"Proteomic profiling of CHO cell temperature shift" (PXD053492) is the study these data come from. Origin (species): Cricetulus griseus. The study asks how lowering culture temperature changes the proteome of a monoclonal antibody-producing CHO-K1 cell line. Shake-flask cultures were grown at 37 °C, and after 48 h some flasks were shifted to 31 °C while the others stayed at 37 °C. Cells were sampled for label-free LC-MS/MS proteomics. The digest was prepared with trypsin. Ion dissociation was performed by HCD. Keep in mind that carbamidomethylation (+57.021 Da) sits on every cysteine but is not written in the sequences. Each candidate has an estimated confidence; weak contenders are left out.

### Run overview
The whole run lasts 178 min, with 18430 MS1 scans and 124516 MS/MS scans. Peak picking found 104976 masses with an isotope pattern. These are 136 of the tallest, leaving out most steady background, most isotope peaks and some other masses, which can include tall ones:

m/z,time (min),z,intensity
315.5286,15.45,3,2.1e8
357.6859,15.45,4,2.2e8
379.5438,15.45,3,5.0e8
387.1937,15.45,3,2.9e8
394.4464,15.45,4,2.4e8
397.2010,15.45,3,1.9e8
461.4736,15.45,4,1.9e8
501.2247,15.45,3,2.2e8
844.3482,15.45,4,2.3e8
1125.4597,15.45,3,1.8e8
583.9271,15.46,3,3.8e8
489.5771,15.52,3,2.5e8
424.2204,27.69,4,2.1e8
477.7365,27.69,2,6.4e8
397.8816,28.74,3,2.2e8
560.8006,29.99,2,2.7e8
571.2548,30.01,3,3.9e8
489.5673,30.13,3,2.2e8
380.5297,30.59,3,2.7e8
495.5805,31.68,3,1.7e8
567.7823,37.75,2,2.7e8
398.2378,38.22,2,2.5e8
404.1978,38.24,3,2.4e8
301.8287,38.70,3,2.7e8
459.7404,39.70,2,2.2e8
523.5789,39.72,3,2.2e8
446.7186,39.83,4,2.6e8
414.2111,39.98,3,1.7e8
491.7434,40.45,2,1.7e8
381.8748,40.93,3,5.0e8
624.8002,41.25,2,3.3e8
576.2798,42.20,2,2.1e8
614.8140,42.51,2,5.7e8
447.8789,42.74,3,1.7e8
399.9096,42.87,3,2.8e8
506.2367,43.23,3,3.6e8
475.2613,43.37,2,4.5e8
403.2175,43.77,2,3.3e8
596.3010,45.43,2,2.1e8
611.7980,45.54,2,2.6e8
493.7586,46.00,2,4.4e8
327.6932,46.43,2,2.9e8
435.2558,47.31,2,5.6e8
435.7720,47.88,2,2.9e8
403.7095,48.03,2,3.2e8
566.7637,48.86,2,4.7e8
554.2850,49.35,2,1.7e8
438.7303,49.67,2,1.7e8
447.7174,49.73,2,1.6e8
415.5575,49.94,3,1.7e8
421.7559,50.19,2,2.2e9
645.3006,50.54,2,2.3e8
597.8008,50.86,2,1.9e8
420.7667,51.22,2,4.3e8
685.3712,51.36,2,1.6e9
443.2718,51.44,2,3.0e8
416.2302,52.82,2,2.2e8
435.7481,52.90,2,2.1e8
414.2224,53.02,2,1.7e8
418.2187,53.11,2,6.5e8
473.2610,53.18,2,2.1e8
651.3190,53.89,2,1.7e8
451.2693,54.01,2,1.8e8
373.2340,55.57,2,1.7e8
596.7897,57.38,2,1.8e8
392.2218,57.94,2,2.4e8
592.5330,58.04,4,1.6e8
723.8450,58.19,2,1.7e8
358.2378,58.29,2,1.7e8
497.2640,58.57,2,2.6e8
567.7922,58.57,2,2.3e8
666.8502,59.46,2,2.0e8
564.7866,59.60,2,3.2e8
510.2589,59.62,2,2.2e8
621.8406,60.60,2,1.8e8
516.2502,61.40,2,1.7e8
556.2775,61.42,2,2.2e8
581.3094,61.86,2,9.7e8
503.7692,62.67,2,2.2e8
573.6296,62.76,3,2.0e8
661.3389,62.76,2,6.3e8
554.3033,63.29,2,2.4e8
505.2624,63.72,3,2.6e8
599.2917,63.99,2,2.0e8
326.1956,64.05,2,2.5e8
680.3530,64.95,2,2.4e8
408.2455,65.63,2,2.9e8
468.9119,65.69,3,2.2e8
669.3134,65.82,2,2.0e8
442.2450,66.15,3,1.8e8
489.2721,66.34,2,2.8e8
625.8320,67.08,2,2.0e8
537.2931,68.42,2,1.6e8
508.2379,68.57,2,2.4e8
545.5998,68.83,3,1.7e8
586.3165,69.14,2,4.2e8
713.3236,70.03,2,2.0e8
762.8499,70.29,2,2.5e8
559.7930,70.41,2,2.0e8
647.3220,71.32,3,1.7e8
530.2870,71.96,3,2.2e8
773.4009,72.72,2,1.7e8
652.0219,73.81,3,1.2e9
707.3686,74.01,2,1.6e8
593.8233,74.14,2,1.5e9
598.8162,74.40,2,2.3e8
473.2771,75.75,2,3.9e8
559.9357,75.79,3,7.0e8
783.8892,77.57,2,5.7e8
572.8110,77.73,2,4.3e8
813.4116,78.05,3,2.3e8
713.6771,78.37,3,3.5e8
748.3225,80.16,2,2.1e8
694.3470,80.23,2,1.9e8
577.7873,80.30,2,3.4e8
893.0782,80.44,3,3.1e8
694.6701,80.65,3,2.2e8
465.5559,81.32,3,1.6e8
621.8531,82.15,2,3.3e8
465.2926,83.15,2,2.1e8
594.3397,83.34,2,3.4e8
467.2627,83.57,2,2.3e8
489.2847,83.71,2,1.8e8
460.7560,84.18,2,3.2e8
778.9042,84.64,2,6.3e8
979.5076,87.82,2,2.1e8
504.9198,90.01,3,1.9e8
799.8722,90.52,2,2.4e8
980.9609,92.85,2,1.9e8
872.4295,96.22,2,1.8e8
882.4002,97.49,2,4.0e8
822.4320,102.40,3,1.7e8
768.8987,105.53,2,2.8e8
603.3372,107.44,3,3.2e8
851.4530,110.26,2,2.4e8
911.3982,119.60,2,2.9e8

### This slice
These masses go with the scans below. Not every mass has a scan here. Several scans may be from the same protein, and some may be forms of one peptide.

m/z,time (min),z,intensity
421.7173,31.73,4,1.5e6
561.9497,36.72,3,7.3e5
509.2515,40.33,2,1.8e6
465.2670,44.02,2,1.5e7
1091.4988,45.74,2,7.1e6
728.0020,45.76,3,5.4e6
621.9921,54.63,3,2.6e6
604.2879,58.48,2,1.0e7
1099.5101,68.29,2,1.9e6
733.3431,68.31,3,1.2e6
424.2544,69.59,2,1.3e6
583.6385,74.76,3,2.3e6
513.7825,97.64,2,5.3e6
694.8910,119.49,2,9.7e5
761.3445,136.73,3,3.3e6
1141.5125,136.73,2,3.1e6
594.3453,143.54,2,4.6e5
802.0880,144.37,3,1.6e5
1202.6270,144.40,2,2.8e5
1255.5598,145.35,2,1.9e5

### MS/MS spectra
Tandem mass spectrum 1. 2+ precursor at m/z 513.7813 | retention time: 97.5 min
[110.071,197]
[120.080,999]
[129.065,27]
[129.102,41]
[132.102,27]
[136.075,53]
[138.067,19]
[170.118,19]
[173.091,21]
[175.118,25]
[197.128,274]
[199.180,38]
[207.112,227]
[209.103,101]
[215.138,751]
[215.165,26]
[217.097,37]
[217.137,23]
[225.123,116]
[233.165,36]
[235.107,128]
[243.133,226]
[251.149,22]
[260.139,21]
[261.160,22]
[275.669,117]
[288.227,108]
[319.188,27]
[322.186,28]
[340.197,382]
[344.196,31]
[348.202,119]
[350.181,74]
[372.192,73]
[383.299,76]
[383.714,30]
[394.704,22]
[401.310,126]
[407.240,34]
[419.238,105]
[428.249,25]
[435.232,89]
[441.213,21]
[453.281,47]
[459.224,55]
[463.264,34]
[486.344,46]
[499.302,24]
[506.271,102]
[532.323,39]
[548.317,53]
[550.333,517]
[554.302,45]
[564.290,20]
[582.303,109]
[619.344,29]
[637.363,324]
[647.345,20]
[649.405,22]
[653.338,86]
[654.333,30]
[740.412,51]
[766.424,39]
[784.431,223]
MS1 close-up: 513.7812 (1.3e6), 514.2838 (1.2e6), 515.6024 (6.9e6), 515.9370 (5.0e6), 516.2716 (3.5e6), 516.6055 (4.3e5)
Peptide: ELFSPLHAL (very strong, 99%)
What each peak is:
[110.071,197] "H immonium"
[120.080,999] "F immonium"
[129.065,27] "n/a"
[129.102,41] "n/a"
[132.102,27] "y1"
[136.075,53] "n/a"
[138.067,19] "n/a"
[170.118,19] "n/a"
[173.091,21] "n/a"
[175.118,25] "n/a"
[197.128,274] "n/a"
[199.180,38] "n/a"
[207.112,227] "FS-CO internal"
[209.103,101] "HA internal"
[215.138,751] "a2"
[215.165,26] "n/a"
[217.097,37] "FS-H2O internal"
[217.137,23] "n/a"
[225.123,116] "b2-H2O"
[233.165,36] "LF-CO internal"
[235.107,128] "FS internal"
[243.133,226] "b2"
[251.149,22] "LH internal"
[260.139,21] "n/a"
[261.160,22] "LF internal"
[275.669,117] "y5^2"
[288.227,108] "n/a"
[319.188,27] "y6^2"
[322.186,28] "y3-H2O"
[340.197,382] "y3"
[344.196,31] "n/a"
[348.202,119] "PLH internal"
[350.181,74] "n/a"
[372.192,73] "b3-H2O"
[383.299,76] "n/a"
[383.714,30] "y7-H2O^2"
[394.704,22] "n/a"
[401.310,126] "n/a"
[407.240,34] "n/a"
[419.238,105] "PLHA internal"
[428.249,25] "n/a"
[435.232,89] "SPLH internal"
[441.213,21] "n/a"
[453.281,47] "y4"
[459.224,55] "b4-H2O"
[463.264,34] "n/a"
[486.344,46] "n/a"
[499.302,24] "n/a"
[506.271,102] "n/a"
[532.323,39] "n/a"
[548.317,53] "n/a"
[550.333,517] "y5"
[554.302,45] "n/a"
[564.290,20] "n/a"
[582.303,109] "n/a"
[619.344,29] "n/a"
[637.363,324] "y6"
[647.345,20] "n/a"
[649.405,22] "n/a"
[653.338,86] "n/a"
[654.333,30] "n/a"
[740.412,51] "n/a"
[766.424,39] "y7-H2O"
[784.431,223] "y7"

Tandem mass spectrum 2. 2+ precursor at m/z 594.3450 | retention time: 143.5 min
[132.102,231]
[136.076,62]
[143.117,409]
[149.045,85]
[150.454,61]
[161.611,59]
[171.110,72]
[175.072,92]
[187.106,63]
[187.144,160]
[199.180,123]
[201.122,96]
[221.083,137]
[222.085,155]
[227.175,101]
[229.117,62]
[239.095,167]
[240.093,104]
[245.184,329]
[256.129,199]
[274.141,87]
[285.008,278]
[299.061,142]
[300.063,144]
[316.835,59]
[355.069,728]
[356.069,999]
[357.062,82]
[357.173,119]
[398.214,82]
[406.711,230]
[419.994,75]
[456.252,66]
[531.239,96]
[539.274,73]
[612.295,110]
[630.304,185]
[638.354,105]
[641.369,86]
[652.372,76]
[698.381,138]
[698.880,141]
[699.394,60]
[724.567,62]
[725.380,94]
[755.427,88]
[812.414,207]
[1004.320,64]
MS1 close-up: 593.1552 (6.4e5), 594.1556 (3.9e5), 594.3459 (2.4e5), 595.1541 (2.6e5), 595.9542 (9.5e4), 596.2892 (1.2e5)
Peptide: no reliable match

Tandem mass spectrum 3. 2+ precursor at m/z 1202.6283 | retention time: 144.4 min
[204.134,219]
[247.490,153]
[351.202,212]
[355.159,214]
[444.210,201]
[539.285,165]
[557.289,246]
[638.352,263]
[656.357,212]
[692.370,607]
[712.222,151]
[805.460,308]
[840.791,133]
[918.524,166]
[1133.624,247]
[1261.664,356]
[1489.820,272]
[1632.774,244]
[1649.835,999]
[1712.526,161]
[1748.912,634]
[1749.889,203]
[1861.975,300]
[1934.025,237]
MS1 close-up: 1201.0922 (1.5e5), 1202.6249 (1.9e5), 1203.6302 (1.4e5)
Peptide: VDASVALVCDIQNTIINNLFGK (strong, 90%)
What each peak is:
[204.134,219] "y2"
[247.490,153] "n/a"
[351.202,212] "y3"
[355.159,214] "b4-H2O"
[444.210,201] "n/a"
[539.285,165] "n/a"
[557.289,246] "n/a"
[638.352,263] "b7-H2O"
[656.357,212] "b7"
[692.370,607] "y6"
[712.222,151] "n/a"
[805.460,308] "y7"
[840.791,133] "n/a"
[918.524,166] "y8"
[1133.624,247] "y10"
[1261.664,356] "n/a"
[1489.820,272] "y13"
[1632.774,244] "y14-NH3"
[1649.835,999] "y14"
[1712.526,161] "n/a"
[1748.912,634] "y15"
[1749.889,203] "n/a"
[1861.975,300] "y16"
[1934.025,237] "n/a"

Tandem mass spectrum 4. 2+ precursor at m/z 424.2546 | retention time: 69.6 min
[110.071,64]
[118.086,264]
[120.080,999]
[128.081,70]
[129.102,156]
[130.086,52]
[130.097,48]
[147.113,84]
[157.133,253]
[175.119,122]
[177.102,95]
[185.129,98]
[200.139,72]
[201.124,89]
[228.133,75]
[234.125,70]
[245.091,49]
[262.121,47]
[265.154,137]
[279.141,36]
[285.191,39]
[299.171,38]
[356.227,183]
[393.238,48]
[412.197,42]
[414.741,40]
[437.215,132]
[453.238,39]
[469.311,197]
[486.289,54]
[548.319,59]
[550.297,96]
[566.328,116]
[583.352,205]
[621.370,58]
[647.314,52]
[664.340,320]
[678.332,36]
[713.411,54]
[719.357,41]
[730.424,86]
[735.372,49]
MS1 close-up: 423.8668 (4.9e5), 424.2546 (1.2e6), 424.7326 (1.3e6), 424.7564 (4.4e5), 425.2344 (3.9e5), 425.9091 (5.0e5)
Peptide: KGVAINFV (very strong, 98%)
What each peak is:
[110.071,64] "n/a"
[118.086,264] "y1"
[120.080,999] "F immonium"
[128.081,70] "n/a"
[129.102,156] "n/a"
[130.086,52] "n/a"
[130.097,48] "n/a"
[147.113,84] "n/a"
[157.133,253] "AI-CO internal"
[175.119,122] "n/a"
[177.102,95] "n/a"
[185.129,98] "AI internal"
[200.139,72] "IN-CO internal"
[201.124,89] "n/a"
[228.133,75] "IN internal"
[234.125,70] "n/a"
[245.091,49] "n/a"
[262.121,47] "n/a"
[265.154,137] "y2"
[279.141,36] "n/a"
[285.191,39] "b3"
[299.171,38] "AIN internal"
[356.227,183] "b4"
[393.238,48] "n/a"
[412.197,42] "n/a"
[414.741,40] "n/a"
[437.215,132] "n/a"
[453.238,39] "n/a"
[469.311,197] "b5"
[486.289,54] "n/a"
[548.319,59] "n/a"
[550.297,96] "n/a"
[566.328,116] "b6-NH3"
[583.352,205] "b6"
[621.370,58] "n/a"
[647.314,52] "n/a"
[664.340,320] "n/a"
[678.332,36] "n/a"
[713.411,54] "n/a"
[719.357,41] "n/a"
[730.424,86] "b7"
[735.372,49] "n/a"

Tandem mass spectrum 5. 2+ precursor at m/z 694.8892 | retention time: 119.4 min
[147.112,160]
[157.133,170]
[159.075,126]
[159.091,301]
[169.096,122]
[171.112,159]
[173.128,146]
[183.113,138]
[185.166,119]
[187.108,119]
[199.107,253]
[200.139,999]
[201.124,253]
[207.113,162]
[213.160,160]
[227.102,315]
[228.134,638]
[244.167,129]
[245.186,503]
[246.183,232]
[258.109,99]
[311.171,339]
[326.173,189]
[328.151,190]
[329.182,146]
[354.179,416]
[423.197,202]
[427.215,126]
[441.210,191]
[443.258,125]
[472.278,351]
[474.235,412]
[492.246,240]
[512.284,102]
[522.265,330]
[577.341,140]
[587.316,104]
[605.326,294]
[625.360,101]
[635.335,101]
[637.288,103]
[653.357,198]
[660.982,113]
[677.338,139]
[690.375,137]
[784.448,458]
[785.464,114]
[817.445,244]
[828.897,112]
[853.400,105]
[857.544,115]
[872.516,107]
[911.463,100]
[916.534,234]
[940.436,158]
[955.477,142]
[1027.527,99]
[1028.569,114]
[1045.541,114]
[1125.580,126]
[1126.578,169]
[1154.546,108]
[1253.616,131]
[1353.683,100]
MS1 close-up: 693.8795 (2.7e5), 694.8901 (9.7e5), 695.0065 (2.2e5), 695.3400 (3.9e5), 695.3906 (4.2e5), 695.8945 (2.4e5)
Peptide: no peptide assigned

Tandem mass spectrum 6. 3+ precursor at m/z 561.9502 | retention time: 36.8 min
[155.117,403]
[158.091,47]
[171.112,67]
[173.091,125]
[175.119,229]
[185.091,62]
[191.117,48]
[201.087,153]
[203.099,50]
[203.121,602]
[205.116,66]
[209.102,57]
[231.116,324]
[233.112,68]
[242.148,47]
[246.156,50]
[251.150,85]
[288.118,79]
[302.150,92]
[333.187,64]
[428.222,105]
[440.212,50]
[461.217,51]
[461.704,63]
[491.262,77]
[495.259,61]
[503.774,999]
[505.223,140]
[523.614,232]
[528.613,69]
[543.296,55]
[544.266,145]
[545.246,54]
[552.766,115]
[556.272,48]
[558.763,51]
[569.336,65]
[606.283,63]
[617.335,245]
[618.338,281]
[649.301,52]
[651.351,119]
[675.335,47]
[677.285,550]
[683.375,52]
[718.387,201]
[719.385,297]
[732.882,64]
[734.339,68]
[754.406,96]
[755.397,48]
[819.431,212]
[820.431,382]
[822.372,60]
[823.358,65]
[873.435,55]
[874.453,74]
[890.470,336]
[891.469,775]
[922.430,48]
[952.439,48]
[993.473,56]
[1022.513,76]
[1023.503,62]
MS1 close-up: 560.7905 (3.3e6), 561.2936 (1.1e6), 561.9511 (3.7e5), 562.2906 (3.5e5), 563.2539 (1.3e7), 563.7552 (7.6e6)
Peptide: unassigned

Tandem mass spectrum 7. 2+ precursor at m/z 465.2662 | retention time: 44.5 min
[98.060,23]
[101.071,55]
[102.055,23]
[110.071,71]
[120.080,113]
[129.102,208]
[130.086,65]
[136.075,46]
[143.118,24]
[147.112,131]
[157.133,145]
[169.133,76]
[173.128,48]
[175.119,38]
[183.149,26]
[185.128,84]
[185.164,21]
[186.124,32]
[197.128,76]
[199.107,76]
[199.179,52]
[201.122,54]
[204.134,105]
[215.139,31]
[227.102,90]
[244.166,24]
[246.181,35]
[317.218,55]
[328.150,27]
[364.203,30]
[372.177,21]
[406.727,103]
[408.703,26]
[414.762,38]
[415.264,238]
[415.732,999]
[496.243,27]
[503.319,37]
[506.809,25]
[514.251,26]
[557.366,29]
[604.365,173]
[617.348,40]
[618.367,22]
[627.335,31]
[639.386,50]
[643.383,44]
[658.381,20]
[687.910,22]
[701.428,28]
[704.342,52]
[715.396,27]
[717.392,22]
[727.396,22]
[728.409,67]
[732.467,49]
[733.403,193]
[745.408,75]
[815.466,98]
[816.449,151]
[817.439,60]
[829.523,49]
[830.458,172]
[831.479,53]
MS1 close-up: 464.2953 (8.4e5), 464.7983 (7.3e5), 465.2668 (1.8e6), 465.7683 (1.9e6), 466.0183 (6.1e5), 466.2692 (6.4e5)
Peptide: VPETSVLGK (very strong, 99%)
What each peak is:
[98.060,23] "n/a"
[101.071,55] "n/a"
[102.055,23] "E immonium"
[110.071,71] "n/a"
[120.080,113] "n/a"
[129.102,208] "y1-H2O"
[130.086,65] "y1-NH3"
[136.075,46] "n/a"
[143.118,24] "n/a"
[147.112,131] "y1"
[157.133,145] "n/a"
[169.133,76] "a2"
[173.128,48] "n/a"
[175.119,38] "n/a"
[183.149,26] "n/a"
[185.128,84] "n/a"
[185.164,21] "n/a"
[186.124,32] "y2-H2O"
[197.128,76] "b2"
[199.107,76] "PE-CO internal"
[199.179,52] "n/a"
[201.122,54] "n/a"
[204.134,105] "y2"
[215.139,31] "n/a"
[227.102,90] "PE internal"
[244.166,24] "n/a"
[246.181,35] "n/a"
[317.218,55] "y3"
[328.150,27] "PET internal"
[364.203,30] "n/a"
[372.177,21] "n/a"
[406.727,103] "y8-H2O^2"
[408.703,26] "n/a"
[414.762,38] "n/a"
[415.264,238] "n/a"
[415.732,999] "y8^2"
[496.243,27] "b5-H2O"
[503.319,37] "y5"
[506.809,25] "n/a"
[514.251,26] "b5"
[557.366,29] "n/a"
[604.365,173] "y6"
[617.348,40] "n/a"
[618.367,22] "n/a"
[627.335,31] "PETSVL internal"
[639.386,50] "n/a"
[643.383,44] "n/a"
[658.381,20] "n/a"
[687.910,22] "n/a"
[701.428,28] "n/a"
[704.342,52] "n/a"
[715.396,27] "y7-H2O"
[717.392,22] "n/a"
[727.396,22] "n/a"
[728.409,67] "n/a"
[732.467,49] "n/a"
[733.403,193] "y7"
[745.408,75] "n/a"
[815.466,98] "n/a"
[816.449,151] "n/a"
[817.439,60] "n/a"
[829.523,49] "n/a"
[830.458,172] "y8"
[831.479,53] "n/a"

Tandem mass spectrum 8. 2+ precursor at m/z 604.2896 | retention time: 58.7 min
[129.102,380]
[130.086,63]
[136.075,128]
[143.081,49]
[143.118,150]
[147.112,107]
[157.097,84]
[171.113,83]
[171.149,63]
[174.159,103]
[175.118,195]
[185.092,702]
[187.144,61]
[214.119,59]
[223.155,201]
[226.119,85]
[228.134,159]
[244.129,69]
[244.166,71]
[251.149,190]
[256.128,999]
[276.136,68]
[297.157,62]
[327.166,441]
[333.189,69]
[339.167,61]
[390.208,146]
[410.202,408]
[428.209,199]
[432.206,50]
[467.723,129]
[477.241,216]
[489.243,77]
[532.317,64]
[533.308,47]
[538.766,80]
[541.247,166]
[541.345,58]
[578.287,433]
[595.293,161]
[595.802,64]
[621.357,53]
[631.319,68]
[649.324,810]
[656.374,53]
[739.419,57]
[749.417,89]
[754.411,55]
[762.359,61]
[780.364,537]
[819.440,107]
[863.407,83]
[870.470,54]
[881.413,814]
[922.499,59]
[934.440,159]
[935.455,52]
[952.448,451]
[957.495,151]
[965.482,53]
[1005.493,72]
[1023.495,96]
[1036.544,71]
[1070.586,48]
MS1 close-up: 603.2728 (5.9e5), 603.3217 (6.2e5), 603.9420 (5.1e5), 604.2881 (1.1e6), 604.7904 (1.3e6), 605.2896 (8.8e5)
Peptide: [Acetyl]-AAAATMATSGSAR (very strong, 99%)
What each peak is:
[129.102,380] "n/a"
[130.086,63] "n/a"
[136.075,128] "n/a"
[143.081,49] "AA internal"
[143.118,150] "n/a"
[147.112,107] "n/a"
[157.097,84] "a2"
[171.113,83] "n/a"
[171.149,63] "n/a"
[174.159,103] "n/a"
[175.118,195] "y1"
[185.092,702] "b2"
[187.144,61] "n/a"
[214.119,59] "AAA internal"
[223.155,201] "n/a"
[226.119,85] "AAT-H2O internal"
[228.134,159] "a3"
[244.129,69] "AAT internal"
[244.166,71] "n/a"
[251.149,190] "n/a"
[256.128,999] "b3"
[276.136,68] "n/a"
[297.157,62] "n/a"
[327.166,441] "b4"
[333.189,69] "y3"
[339.167,61] "n/a"
[390.208,146] "y4"
[410.202,408] "b5-H2O"
[428.209,199] "b5"
[432.206,50] "y9-H2O^2"
[467.723,129] "y10-H2O^2"
[477.241,216] "y5"
[489.243,77] "n/a"
[532.317,64] "n/a"
[533.308,47] "n/a"
[538.766,80] "n/a"
[541.247,166] "b6-H2O"
[541.345,58] "n/a"
[578.287,433] "y6"
[595.293,161] "n/a"
[595.802,64] "n/a"
[621.357,53] "n/a"
[631.319,68] "y7-H2O"
[649.324,810] "y7"
[656.374,53] "n/a"
[739.419,57] "n/a"
[749.417,89] "n/a"
[754.411,55] "n/a"
[762.359,61] "y8-H2O"
[780.364,537] "y8"
[819.440,107] "n/a"
[863.407,83] "y9-H2O"
[870.470,54] "n/a"
[881.413,814] "y9"
[922.499,59] "n/a"
[934.440,159] "y10-H2O"
[935.455,52] "n/a"
[952.448,451] "y10"
[957.495,151] "n/a"
[965.482,53] "n/a"
[1005.493,72] "n/a"
[1023.495,96] "n/a"
[1036.544,71] "n/a"
[1070.586,48] "n/a"

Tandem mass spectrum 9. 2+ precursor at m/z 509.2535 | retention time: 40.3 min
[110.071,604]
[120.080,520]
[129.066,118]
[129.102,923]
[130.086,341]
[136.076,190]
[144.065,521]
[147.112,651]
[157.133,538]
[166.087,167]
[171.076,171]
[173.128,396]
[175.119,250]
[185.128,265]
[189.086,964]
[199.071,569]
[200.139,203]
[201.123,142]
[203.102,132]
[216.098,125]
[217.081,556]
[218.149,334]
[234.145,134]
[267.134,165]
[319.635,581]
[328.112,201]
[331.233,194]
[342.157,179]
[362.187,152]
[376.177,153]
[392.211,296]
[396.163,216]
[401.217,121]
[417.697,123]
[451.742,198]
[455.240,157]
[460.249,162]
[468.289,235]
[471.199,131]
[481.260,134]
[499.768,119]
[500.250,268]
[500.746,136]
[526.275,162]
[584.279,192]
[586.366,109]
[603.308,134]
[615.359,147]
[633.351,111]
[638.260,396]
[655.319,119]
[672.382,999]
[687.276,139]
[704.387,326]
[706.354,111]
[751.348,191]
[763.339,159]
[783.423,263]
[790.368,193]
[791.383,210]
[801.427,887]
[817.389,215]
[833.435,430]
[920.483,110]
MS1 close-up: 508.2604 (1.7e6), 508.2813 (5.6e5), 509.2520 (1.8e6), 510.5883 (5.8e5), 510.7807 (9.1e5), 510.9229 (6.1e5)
Peptide: DTEGFHIAK (very strong, 99%)
What each peak is:
[110.071,604] "H immonium"
[120.080,520] "F immonium"
[129.066,118] "n/a"
[129.102,923] "y1-H2O"
[130.086,341] "y1-NH3"
[136.076,190] "n/a"
[144.065,521] "n/a"
[147.112,651] "y1"
[157.133,538] "IA-CO internal"
[166.087,167] "n/a"
[171.076,171] "n/a"
[173.128,396] "n/a"
[175.119,250] "n/a"
[185.128,265] "IA internal"
[189.086,964] "a2"
[199.071,569] "b2-H2O"
[200.139,203] "y2-H2O"
[201.123,142] "y2-NH3"
[203.102,132] "n/a"
[216.098,125] "n/a"
[217.081,556] "b2"
[218.149,334] "y2"
[234.145,134] "n/a"
[267.134,165] "n/a"
[319.635,581] "n/a"
[328.112,201] "b3-H2O"
[331.233,194] "y3"
[342.157,179] "GFH internal"
[362.187,152] "n/a"
[376.177,153] "n/a"
[392.211,296] "y7-H2O^2"
[396.163,216] "n/a"
[401.217,121] "y7^2"
[417.697,123] "n/a"
[451.742,198] "y8^2"
[455.240,157] "GFHI internal"
[460.249,162] "n/a"
[468.289,235] "y4"
[471.199,131] "EGFH internal"
[481.260,134] "n/a"
[499.768,119] "n/a"
[500.250,268] "prec-H2O^2"
[500.746,136] "prec-NH3^2"
[526.275,162] "n/a"
[584.279,192] "n/a"
[586.366,109] "n/a"
[603.308,134] "n/a"
[615.359,147] "y5"
[633.351,111] "n/a"
[638.260,396] "n/a"
[655.319,119] "n/a"
[672.382,999] "y6"
[687.276,139] "b6"
[704.387,326] "n/a"
[706.354,111] "n/a"
[751.348,191] "n/a"
[763.339,159] "n/a"
[783.423,263] "y7-H2O"
[790.368,193] "n/a"
[791.383,210] "n/a"
[801.427,887] "y7"
[817.389,215] "n/a"
[833.435,430] "n/a"
[920.483,110] "n/a"

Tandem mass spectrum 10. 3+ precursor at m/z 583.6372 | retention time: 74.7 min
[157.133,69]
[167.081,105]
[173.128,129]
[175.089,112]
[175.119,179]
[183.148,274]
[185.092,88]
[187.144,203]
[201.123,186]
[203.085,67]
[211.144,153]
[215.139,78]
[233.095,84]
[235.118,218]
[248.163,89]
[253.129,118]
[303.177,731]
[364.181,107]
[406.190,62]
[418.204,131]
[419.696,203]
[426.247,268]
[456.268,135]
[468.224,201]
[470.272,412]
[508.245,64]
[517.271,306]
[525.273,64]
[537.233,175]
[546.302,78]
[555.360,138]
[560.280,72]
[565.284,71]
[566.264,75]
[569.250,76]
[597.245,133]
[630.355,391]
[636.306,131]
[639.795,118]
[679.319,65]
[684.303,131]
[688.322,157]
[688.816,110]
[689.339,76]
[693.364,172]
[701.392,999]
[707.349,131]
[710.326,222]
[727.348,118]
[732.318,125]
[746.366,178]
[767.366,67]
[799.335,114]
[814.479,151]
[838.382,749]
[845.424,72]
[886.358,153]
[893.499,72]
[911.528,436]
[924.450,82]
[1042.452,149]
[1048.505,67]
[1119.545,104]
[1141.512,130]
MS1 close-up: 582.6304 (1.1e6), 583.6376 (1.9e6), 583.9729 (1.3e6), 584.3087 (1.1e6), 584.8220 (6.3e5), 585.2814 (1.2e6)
Peptide: MAAGHELQPLAIVDQR (very strong, 99%)
What each peak is:
[157.133,69] "n/a"
[167.081,105] "n/a"
[173.128,129] "n/a"
[175.089,112] "a2"
[175.119,179] "y1"
[183.148,274] "PL-CO internal"
[185.092,88] "n/a"
[187.144,203] "n/a"
[201.123,186] "n/a"
[203.085,67] "b2"
[211.144,153] "PL internal"
[215.139,78] "n/a"
[233.095,84] "n/a"
[235.118,218] "n/a"
[248.163,89] "n/a"
[253.129,118] "n/a"
[303.177,731] "y2"
[364.181,107] "n/a"
[406.190,62] "n/a"
[418.204,131] "y3"
[419.696,203] "b8^2"
[426.247,268] "n/a"
[456.268,135] "y8^2"
[468.224,201] "b9^2"
[470.272,412] "n/a"
[508.245,64] "n/a"
[517.271,306] "y4"
[525.273,64] "n/a"
[537.233,175] "n/a"
[546.302,78] "n/a"
[555.360,138] "n/a"
[560.280,72] "b11^2"
[565.284,71] "n/a"
[566.264,75] "n/a"
[569.250,76] "a6"
[597.245,133] "b6"
[630.355,391] "y5"
[636.306,131] "n/a"
[639.795,118] "n/a"
[679.319,65] "n/a"
[684.303,131] "n/a"
[688.322,157] "n/a"
[688.816,110] "n/a"
[689.339,76] "n/a"
[693.364,172] "n/a"
[701.392,999] "y6"
[707.349,131] "n/a"
[710.326,222] "b7"
[727.348,118] "n/a"
[732.318,125] "n/a"
[746.366,178] "n/a"
[767.366,67] "n/a"
[799.335,114] "n/a"
[814.479,151] "y7"
[838.382,749] "b8"
[845.424,72] "n/a"
[886.358,153] "n/a"
[893.499,72] "n/a"
[911.528,436] "y8"
[924.450,82] "n/a"
[1042.452,149] "n/a"
[1048.505,67] "n/a"
[1119.545,104] "b11"
[1141.512,130] "n/a"

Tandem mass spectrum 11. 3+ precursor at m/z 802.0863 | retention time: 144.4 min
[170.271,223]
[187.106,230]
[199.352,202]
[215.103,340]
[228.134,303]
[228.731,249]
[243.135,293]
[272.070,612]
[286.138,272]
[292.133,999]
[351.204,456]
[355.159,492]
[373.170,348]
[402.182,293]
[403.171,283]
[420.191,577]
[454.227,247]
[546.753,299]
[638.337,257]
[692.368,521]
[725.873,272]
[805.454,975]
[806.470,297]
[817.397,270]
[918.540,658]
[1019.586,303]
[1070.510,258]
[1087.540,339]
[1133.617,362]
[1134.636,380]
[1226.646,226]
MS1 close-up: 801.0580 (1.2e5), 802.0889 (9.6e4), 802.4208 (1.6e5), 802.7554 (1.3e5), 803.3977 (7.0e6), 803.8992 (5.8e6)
Same neutral mass as scan 3, in a different charge state and at about the same time. Recurring here: scan 3's y3, y6, y7, y8 and y10.
Peptide: VDASVALVCDIQNTIINNLFGK (strong, 90%)
What each peak is:
[170.271,223] "n/a"
[187.106,230] "a2"
[199.352,202] "n/a"
[215.103,340] "b2"
[228.134,303] "IN internal"
[228.731,249] "n/a"
[243.135,293] "n/a"
[272.070,612] "n/a"
[286.138,272] "b3"
[292.133,999] "n/a"
[351.204,456] "y3"
[355.159,492] "b4-H2O"
[373.170,348] "b4"
[402.182,293] "n/a"
[403.171,283] "n/a"
[420.191,577] "n/a"
[454.227,247] "b5-H2O"
[546.753,299] "n/a"
[638.337,257] "n/a"
[692.368,521] "y6"
[725.873,272] "n/a"
[805.454,975] "y7"
[806.470,297] "n/a"
[817.397,270] "n/a"
[918.540,658] "y8"
[1019.586,303] "y9"
[1070.510,258] "n/a"
[1087.540,339] "n/a"
[1133.617,362] "y10"
[1134.636,380] "n/a"
[1226.646,226] "n/a"

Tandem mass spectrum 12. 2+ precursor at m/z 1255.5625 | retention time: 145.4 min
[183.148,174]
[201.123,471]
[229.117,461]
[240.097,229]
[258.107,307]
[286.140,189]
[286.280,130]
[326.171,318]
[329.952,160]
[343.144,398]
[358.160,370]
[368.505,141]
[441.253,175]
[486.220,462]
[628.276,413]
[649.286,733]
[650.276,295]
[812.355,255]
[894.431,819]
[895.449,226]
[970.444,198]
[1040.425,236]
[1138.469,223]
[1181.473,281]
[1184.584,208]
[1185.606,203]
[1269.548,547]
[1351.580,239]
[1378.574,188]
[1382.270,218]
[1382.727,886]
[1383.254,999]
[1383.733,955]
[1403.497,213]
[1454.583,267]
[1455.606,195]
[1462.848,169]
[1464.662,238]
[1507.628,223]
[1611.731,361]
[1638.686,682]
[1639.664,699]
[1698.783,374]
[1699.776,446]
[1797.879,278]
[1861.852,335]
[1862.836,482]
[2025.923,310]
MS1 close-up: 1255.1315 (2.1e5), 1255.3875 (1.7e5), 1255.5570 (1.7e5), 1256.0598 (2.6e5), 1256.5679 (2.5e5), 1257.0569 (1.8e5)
Peptide: DIEQYYSTQIDEMPMNVADLI and a sodium ion in place of a proton (+21.982 Da), position not fixed by the fragments (strong, 90%)
What each peak is:
[183.148,174] "n/a"
[201.123,471] "a2"
[229.117,461] "b2"
[240.097,229] "n/a"
[258.107,307] "n/a"
[286.140,189] "VAD internal"
[286.280,130] "n/a"
[326.171,318] "n/a"
[329.952,160] "n/a"
[343.144,398] "PMN internal"
[358.160,370] "b3"
[368.505,141] "n/a"
[441.253,175] "n/a"
[486.220,462] "b4"
[628.276,413] "PMNVAD internal"
[649.286,733] "b5"
[650.276,295] "n/a"
[812.355,255] "b6"
[894.431,819] "n/a"
[895.449,226] "n/a"
[970.444,198] "n/a"
[1040.425,236] "n/a"
[1138.469,223] "n/a"
[1181.473,281] "n/a"
[1184.584,208] "n/a"
[1185.606,203] "n/a"
[1269.548,547] "y11"
[1351.580,239] "n/a"
[1378.574,188] "b11"
[1382.270,218] "n/a"
[1382.727,886] "n/a"
[1383.254,999] "n/a"
[1383.733,955] "n/a"
[1403.497,213] "n/a"
[1454.583,267] "n/a"
[1455.606,195] "n/a"
[1462.848,169] "n/a"
[1464.662,238] "n/a"
[1507.628,223] "b12"
[1611.731,361] "y14"
[1638.686,682] "b13"
[1639.664,699] "n/a"
[1698.783,374] "y15"
[1699.776,446] "y15 M+1"
[1797.879,278] "n/a"
[1861.852,335] "y16"
[1862.836,482] "n/a"
[2025.923,310] "n/a"

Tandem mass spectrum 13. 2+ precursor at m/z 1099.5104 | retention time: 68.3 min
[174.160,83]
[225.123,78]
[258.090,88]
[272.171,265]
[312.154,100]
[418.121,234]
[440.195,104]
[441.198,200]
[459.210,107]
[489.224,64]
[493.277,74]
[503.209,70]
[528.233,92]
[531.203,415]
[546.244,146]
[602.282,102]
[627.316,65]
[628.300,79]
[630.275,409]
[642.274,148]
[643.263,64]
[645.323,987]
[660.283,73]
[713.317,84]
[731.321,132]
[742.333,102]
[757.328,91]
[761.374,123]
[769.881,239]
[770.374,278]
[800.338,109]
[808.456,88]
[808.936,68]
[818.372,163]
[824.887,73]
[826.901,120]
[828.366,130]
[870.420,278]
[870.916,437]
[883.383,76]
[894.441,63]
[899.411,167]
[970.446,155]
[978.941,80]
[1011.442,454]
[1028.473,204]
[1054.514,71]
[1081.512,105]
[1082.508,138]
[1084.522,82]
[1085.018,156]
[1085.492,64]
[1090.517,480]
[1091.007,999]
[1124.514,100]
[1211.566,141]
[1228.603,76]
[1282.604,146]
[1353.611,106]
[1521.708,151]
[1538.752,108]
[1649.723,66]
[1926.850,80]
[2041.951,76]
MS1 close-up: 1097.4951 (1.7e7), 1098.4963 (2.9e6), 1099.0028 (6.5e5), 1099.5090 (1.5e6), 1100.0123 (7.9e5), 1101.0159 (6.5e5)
Peptide: [Acetyl]-SISESNPAAASLPNGDCGRPR (very strong, 99%)
What each peak is:
[174.160,83] "n/a"
[225.123,78] "b2-H2O"
[258.090,88] "n/a"
[272.171,265] "y2"
[312.154,100] "b3-H2O"
[418.121,234] "n/a"
[440.195,104] "n/a"
[441.198,200] "b4-H2O"
[459.210,107] "b4"
[489.224,64] "n/a"
[493.277,74] "n/a"
[503.209,70] "n/a"
[528.233,92] "b5-H2O"
[531.203,415] "n/a"
[546.244,146] "b5"
[602.282,102] "n/a"
[627.316,65] "n/a"
[628.300,79] "y5-NH3"
[630.275,409] "n/a"
[642.274,148] "b6-H2O"
[643.263,64] "b6-NH3"
[645.323,987] "y5"
[660.283,73] "b6"
[713.317,84] "n/a"
[731.321,132] "n/a"
[742.333,102] "y6-H2O"
[757.328,91] "b7"
[761.374,123] "y15-NH3^2"
[769.881,239] "y15^2"
[770.374,278] "n/a"
[800.338,109] "y7-NH3"
[808.456,88] "n/a"
[808.936,68] "n/a"
[818.372,163] "y16-NH3^2"
[824.887,73] "n/a"
[826.901,120] "y16^2"
[828.366,130] "b8"
[870.420,278] "y17^2"
[870.916,437] "y17^2 M+1"
[883.383,76] "n/a"
[894.441,63] "n/a"
[899.411,167] "b9"
[970.446,155] "b10"
[978.941,80] "n/a"
[1011.442,454] "y9-NH3"
[1028.473,204] "y9"
[1054.514,71] "n/a"
[1081.512,105] "n/a"
[1082.508,138] "n/a"
[1084.522,82] "n/a"
[1085.018,156] "n/a"
[1085.492,64] "n/a"
[1090.517,480] "prec-H2O^2"
[1091.007,999] "prec-NH3^2"
[1124.514,100] "y10-NH3"
[1211.566,141] "y11-NH3"
[1228.603,76] "y11"
[1282.604,146] "y12-NH3"
[1353.611,106] "y13-NH3"
[1521.708,151] "y15-NH3"
[1538.752,108] "y15"
[1649.723,66] "n/a"
[1926.850,80] "b19"
[2041.951,76] "n/a"

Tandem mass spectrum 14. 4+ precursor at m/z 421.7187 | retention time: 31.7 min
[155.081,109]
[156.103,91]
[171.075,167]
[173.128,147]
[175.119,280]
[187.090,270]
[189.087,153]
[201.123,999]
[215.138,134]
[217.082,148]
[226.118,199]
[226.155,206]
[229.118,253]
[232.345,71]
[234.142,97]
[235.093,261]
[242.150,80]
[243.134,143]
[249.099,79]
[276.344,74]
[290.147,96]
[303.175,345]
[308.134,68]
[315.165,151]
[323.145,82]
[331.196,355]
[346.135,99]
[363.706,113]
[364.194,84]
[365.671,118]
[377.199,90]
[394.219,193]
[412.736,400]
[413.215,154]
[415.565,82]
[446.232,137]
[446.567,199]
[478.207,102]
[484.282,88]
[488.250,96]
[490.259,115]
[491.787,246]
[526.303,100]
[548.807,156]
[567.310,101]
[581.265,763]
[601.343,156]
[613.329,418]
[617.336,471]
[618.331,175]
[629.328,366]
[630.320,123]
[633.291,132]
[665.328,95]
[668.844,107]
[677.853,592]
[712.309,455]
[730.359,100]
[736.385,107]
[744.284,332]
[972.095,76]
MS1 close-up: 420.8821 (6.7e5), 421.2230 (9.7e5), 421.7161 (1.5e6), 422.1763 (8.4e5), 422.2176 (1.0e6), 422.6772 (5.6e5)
Peptide: TDLEENPKKPIEDR (very strong, 99%)
What each peak is:
[155.081,109] "n/a"
[156.103,91] "n/a"
[171.075,167] "n/a"
[173.128,147] "n/a"
[175.119,280] "y1"
[187.090,270] "n/a"
[189.087,153] "a2"
[201.123,999] "n/a"
[215.138,134] "n/a"
[217.082,148] "b2"
[226.118,199] "n/a"
[226.155,206] "n/a"
[229.118,253] "n/a"
[232.345,71] "n/a"
[234.142,97] "n/a"
[235.093,261] "n/a"
[242.150,80] "n/a"
[243.134,143] "n/a"
[249.099,79] "n/a"
[276.344,74] "n/a"
[290.147,96] "y2"
[303.175,345] "n/a"
[308.134,68] "n/a"
[315.165,151] "y5^2"
[323.145,82] "n/a"
[331.196,355] "n/a"
[346.135,99] "n/a"
[363.706,113] "n/a"
[364.194,84] "n/a"
[365.671,118] "n/a"
[377.199,90] "n/a"
[394.219,193] "n/a"
[412.736,400] "n/a"
[413.215,154] "n/a"
[415.565,82] "n/a"
[446.232,137] "n/a"
[446.567,199] "n/a"
[478.207,102] "n/a"
[484.282,88] "n/a"
[488.250,96] "n/a"
[490.259,115] "n/a"
[491.787,246] "y8^2"
[526.303,100] "n/a"
[548.807,156] "y9^2"
[567.310,101] "n/a"
[581.265,763] "n/a"
[601.343,156] "n/a"
[613.329,418] "y10^2"
[617.336,471] "n/a"
[618.331,175] "n/a"
[629.328,366] "y5"
[630.320,123] "n/a"
[633.291,132] "n/a"
[665.328,95] "n/a"
[668.844,107] "y11-H2O^2"
[677.853,592] "y11^2"
[712.309,455] "n/a"
[730.359,100] "n/a"
[736.385,107] "n/a"
[744.284,332] "n/a"
[972.095,76] "n/a"

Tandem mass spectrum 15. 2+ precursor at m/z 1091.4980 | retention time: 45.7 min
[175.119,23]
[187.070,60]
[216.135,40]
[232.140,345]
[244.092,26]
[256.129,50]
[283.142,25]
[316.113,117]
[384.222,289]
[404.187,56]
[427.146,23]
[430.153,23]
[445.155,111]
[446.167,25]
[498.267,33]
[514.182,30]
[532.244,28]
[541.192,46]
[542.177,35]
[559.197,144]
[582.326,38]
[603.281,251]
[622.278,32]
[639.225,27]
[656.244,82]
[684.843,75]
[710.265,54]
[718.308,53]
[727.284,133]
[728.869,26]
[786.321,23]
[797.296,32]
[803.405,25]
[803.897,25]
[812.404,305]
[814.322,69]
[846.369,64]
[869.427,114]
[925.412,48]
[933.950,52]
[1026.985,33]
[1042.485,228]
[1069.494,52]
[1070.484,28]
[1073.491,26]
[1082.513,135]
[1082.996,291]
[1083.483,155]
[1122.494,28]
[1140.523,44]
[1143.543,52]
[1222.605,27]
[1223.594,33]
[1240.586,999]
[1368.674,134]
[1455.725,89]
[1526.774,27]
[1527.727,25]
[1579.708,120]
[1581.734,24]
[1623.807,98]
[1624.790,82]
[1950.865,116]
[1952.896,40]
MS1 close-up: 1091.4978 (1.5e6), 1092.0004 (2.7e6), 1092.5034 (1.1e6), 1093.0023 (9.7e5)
Peptide: [Acetyl]-SGEENPASKPTPVQDAQGDGR (very strong, 99%)
What each peak is:
[175.119,23] "y1"
[187.070,60] "b2"
[216.135,40] "SK internal"
[232.140,345] "y2"
[244.092,26] "EN internal"
[256.129,50] "PAS internal"
[283.142,25] "n/a"
[316.113,117] "b3"
[384.222,289] "PASK internal"
[404.187,56] "y4"
[427.146,23] "b4-H2O"
[430.153,23] "GEEN internal"
[445.155,111] "b4"
[446.167,25] "n/a"
[498.267,33] "n/a"
[514.182,30] "n/a"
[532.244,28] "y5"
[541.192,46] "b5-H2O"
[542.177,35] "b5-NH3"
[559.197,144] "b5"
[582.326,38] "PASKPT internal"
[603.281,251] "y6"
[622.278,32] "n/a"
[639.225,27] "b6-NH3"
[656.244,82] "b6"
[684.843,75] "y13^2"
[710.265,54] "b7-NH3"
[718.308,53] "y7"
[727.284,133] "b7"
[728.869,26] "n/a"
[786.321,23] "a8"
[797.296,32] "b8-NH3"
[803.405,25] "y16-H2O^2"
[803.897,25] "y16-NH3^2"
[812.404,305] "y16^2"
[814.322,69] "b8"
[846.369,64] "y8"
[869.427,114] "y17^2"
[925.412,48] "n/a"
[933.950,52] "y18^2"
[1026.985,33] "y20^2"
[1042.485,228] "y10"
[1069.494,52] "n/a"
[1070.484,28] "n/a"
[1073.491,26] "n/a"
[1082.513,135] "n/a"
[1082.996,291] "prec-NH3^2"
[1083.483,155] "n/a"
[1122.494,28] "b11-H2O"
[1140.523,44] "b11"
[1143.543,52] "y11"
[1222.605,27] "n/a"
[1223.594,33] "n/a"
[1240.586,999] "y12"
[1368.674,134] "y13"
[1455.725,89] "y14"
[1526.774,27] "n/a"
[1527.727,25] "n/a"
[1579.708,120] "b15"
[1581.734,24] "n/a"
[1623.807,98] "y16"
[1624.790,82] "n/a"
[1950.865,116] "b19"
[1952.896,40] "n/a"

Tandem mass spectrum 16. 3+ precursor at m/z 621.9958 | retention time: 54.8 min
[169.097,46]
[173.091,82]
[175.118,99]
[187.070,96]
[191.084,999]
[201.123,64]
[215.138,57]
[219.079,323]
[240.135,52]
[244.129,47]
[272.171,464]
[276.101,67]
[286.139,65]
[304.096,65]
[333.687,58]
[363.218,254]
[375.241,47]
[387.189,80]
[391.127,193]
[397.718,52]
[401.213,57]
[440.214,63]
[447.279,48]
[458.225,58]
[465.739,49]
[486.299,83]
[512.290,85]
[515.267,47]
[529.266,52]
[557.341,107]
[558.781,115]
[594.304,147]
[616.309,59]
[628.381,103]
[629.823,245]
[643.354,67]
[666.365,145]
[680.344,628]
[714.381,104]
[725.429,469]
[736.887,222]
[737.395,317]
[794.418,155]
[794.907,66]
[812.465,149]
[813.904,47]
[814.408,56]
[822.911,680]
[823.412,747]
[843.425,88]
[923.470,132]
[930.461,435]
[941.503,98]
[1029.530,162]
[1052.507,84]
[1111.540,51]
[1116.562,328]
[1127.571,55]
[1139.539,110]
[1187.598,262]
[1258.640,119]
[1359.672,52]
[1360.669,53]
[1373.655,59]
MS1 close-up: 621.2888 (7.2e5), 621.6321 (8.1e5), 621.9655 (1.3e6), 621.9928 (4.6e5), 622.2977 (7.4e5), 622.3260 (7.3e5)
Peptide: RGLGAGPGAGEESPAATLPR (strong, 90%)
What each peak is:
[169.097,46] "n/a"
[173.091,82] "n/a"
[175.118,99] "y1"
[187.070,96] "n/a"
[191.084,999] "n/a"
[201.123,64] "n/a"
[215.138,57] "n/a"
[219.079,323] "n/a"
[240.135,52] "PAA internal"
[244.129,47] "AAT internal"
[272.171,464] "y2"
[276.101,67] "n/a"
[286.139,65] "n/a"
[304.096,65] "n/a"
[333.687,58] "b8^2"
[363.218,254] "y7^2"
[375.241,47] "n/a"
[387.189,80] "n/a"
[391.127,193] "n/a"
[397.718,52] "b10^2"
[401.213,57] "n/a"
[440.214,63] "n/a"
[447.279,48] "n/a"
[458.225,58] "n/a"
[465.739,49] "n/a"
[486.299,83] "y4"
[512.290,85] "b6"
[515.267,47] "n/a"
[529.266,52] "n/a"
[557.341,107] "y5"
[558.781,115] "n/a"
[594.304,147] "n/a"
[616.309,59] "prec-NH3^3"
[628.381,103] "y6"
[629.823,245] "n/a"
[643.354,67] "n/a"
[666.365,145] "b8"
[680.344,628] "n/a"
[714.381,104] "n/a"
[725.429,469] "y7"
[736.887,222] "n/a"
[737.395,317] "b9"
[794.418,155] "b10"
[794.907,66] "n/a"
[812.465,149] "y8"
[813.904,47] "n/a"
[814.408,56] "n/a"
[822.911,680] "n/a"
[823.412,747] "n/a"
[843.425,88] "n/a"
[923.470,132] "b11"
[930.461,435] "n/a"
[941.503,98] "y9"
[1029.530,162] "n/a"
[1052.507,84] "b12"
[1111.540,51] "a13"
[1116.562,328] "n/a"
[1127.571,55] "y11"
[1139.539,110] "b13"
[1187.598,262] "n/a"
[1258.640,119] "n/a"
[1359.672,52] "n/a"
[1360.669,53] "b16-H2O"
[1373.655,59] "n/a"
Probable co-eluting peptide: SMGDITAASVSEANKEPR, charge 3, m/z 621.63; its peaks: b2 219.079, b3 276.101, b4 391.127, y3 401.213, y5 643.354, y7 843.425, y8 930.461, y9 1029.530, y10 1116.562, y11 1187.598, y12 1258.640

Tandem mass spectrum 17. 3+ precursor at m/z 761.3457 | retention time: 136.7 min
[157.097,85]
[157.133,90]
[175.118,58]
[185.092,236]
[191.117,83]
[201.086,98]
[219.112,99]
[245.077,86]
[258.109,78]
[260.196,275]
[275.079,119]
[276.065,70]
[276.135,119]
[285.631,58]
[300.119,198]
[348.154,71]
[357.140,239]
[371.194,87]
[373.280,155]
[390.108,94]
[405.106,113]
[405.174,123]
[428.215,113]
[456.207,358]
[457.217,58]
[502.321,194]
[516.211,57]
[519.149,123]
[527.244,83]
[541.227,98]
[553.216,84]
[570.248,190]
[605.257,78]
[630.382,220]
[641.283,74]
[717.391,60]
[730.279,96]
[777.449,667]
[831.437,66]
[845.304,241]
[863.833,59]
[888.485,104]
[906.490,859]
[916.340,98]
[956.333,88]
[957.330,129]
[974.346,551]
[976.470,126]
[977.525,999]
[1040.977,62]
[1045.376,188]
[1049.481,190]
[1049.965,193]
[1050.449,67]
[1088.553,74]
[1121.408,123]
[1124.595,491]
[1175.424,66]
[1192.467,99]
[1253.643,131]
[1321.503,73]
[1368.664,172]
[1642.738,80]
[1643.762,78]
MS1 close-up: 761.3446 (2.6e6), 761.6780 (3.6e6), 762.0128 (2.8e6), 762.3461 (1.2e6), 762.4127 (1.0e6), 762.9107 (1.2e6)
Peptide: [Acetyl]-AAPSDGVNCDEFAEFQELLK (very strong, 99%)
What each peak is:
[157.097,85] "a2"
[157.133,90] "n/a"
[175.118,58] "n/a"
[185.092,236] "b2"
[191.117,83] "FA-CO internal"
[201.086,98] "AE internal"
[219.112,99] "FA internal"
[245.077,86] "DE internal"
[258.109,78] "QE internal"
[260.196,275] "y2"
[275.079,119] "NC internal"
[276.065,70] "CD internal"
[276.135,119] "FQ internal"
[285.631,58] "n/a"
[300.119,198] "PSD internal"
[348.154,71] "EFA internal"
[357.140,239] "PSDG internal"
[371.194,87] "QEL internal"
[373.280,155] "y3"
[390.108,94] "NCD internal"
[405.106,113] "CDE internal"
[405.174,123] "EFQ internal"
[428.215,113] "n/a"
[456.207,358] "PSDGV internal"
[457.217,58] "n/a"
[502.321,194] "y4"
[516.211,57] "n/a"
[519.149,123] "NCDE internal"
[527.244,83] "n/a"
[541.227,98] "b6"
[553.216,84] "n/a"
[570.248,190] "PSDGVN internal"
[605.257,78] "n/a"
[630.382,220] "y5"
[641.283,74] "n/a"
[717.391,60] "n/a"
[730.279,96] "n/a"
[777.449,667] "y6"
[831.437,66] "n/a"
[845.304,241] "n/a"
[863.833,59] "n/a"
[888.485,104] "y7-H2O"
[906.490,859] "y7"
[916.340,98] "n/a"
[956.333,88] "n/a"
[957.330,129] "n/a"
[974.346,551] "n/a"
[976.470,126] "n/a"
[977.525,999] "y8"
[1040.977,62] "n/a"
[1045.376,188] "n/a"
[1049.481,190] "y18^2"
[1049.965,193] "n/a"
[1050.449,67] "n/a"
[1088.553,74] "n/a"
[1121.408,123] "n/a"
[1124.595,491] "y9"
[1175.424,66] "n/a"
[1192.467,99] "n/a"
[1253.643,131] "y10"
[1321.503,73] "n/a"
[1368.664,172] "y11"
[1642.738,80] "y13"
[1643.762,78] "n/a"

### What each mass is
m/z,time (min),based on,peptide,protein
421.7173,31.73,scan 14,TDLEENPKKPIEDR,Pdcl3
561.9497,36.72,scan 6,not assigned,-
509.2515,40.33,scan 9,DTEGFHIAK,Acadsb
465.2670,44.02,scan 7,VPETSVLGK,Acadsb
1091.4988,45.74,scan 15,[Acetyl]-SGEENPASKPTPVQDAQGDGR,Pafah1b3
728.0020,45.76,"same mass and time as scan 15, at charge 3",[Acetyl]-SGEENPASKPTPVQDAQGDGR,Pafah1b3
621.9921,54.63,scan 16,RGLGAGPGAGEESPAATLPR,Pgrmc2
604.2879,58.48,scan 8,[Acetyl]-AAAATMATSGSAR,Eif4a3
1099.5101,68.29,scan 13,[Acetyl]-SISESNPAAASLPNGDCGRPR,ADSS
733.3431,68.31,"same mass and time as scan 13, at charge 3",[Acetyl]-SISESNPAAASLPNGDCGRPR,ADSS
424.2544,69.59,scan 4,KGVAINFV,Eif4a3
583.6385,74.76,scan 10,MAAGHELQPLAIVDQR,Gja1
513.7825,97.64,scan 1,ELFSPLHAL,Pafah1b3
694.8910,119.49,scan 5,not assigned,-
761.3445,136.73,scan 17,[Acetyl]-AAPSDGVNCDEFAEFQELLK,Mix23
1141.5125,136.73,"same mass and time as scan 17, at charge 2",[Acetyl]-AAPSDGVNCDEFAEFQELLK,Mix23
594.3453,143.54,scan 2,not assigned,-
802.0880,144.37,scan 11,VDASVALVCDIQNTIINNLFGK,Acadsb
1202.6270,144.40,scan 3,VDASVALVCDIQNTIINNLFGK,Acadsb
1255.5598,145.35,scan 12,"DIEQYYSTQIDEMPMNVADLI, carrying a sodium ion in place of a proton (+21.982 Da) at an undetermined site",Eif4a3

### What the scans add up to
- Scans 1 and 15: 2 peptides of Platelet-activating factor acetylhydrolase IB subunit alpha1 (Pafah1b3, A0A9J7GHW1). These scans cover residues 47-67 and 105-113 of its 276 residues.
- Scans 3, 7, 9 and 11: 3 peptides of Short/branched chain specific acyl-CoA dehydrogenase, mitochondrial (Acadsb, A0A061IBC7). These scans cover residues 131-152, 240-248 and 270-278 of its 432 residues.
- Scans 4, 8 and 12: 3 peptides of Eukaryotic initiation factor 4A-III (Eif4a3, A0A8C2QNE7). These scans cover residues 2-14, 374-381 and 391-411 of its 411 residues.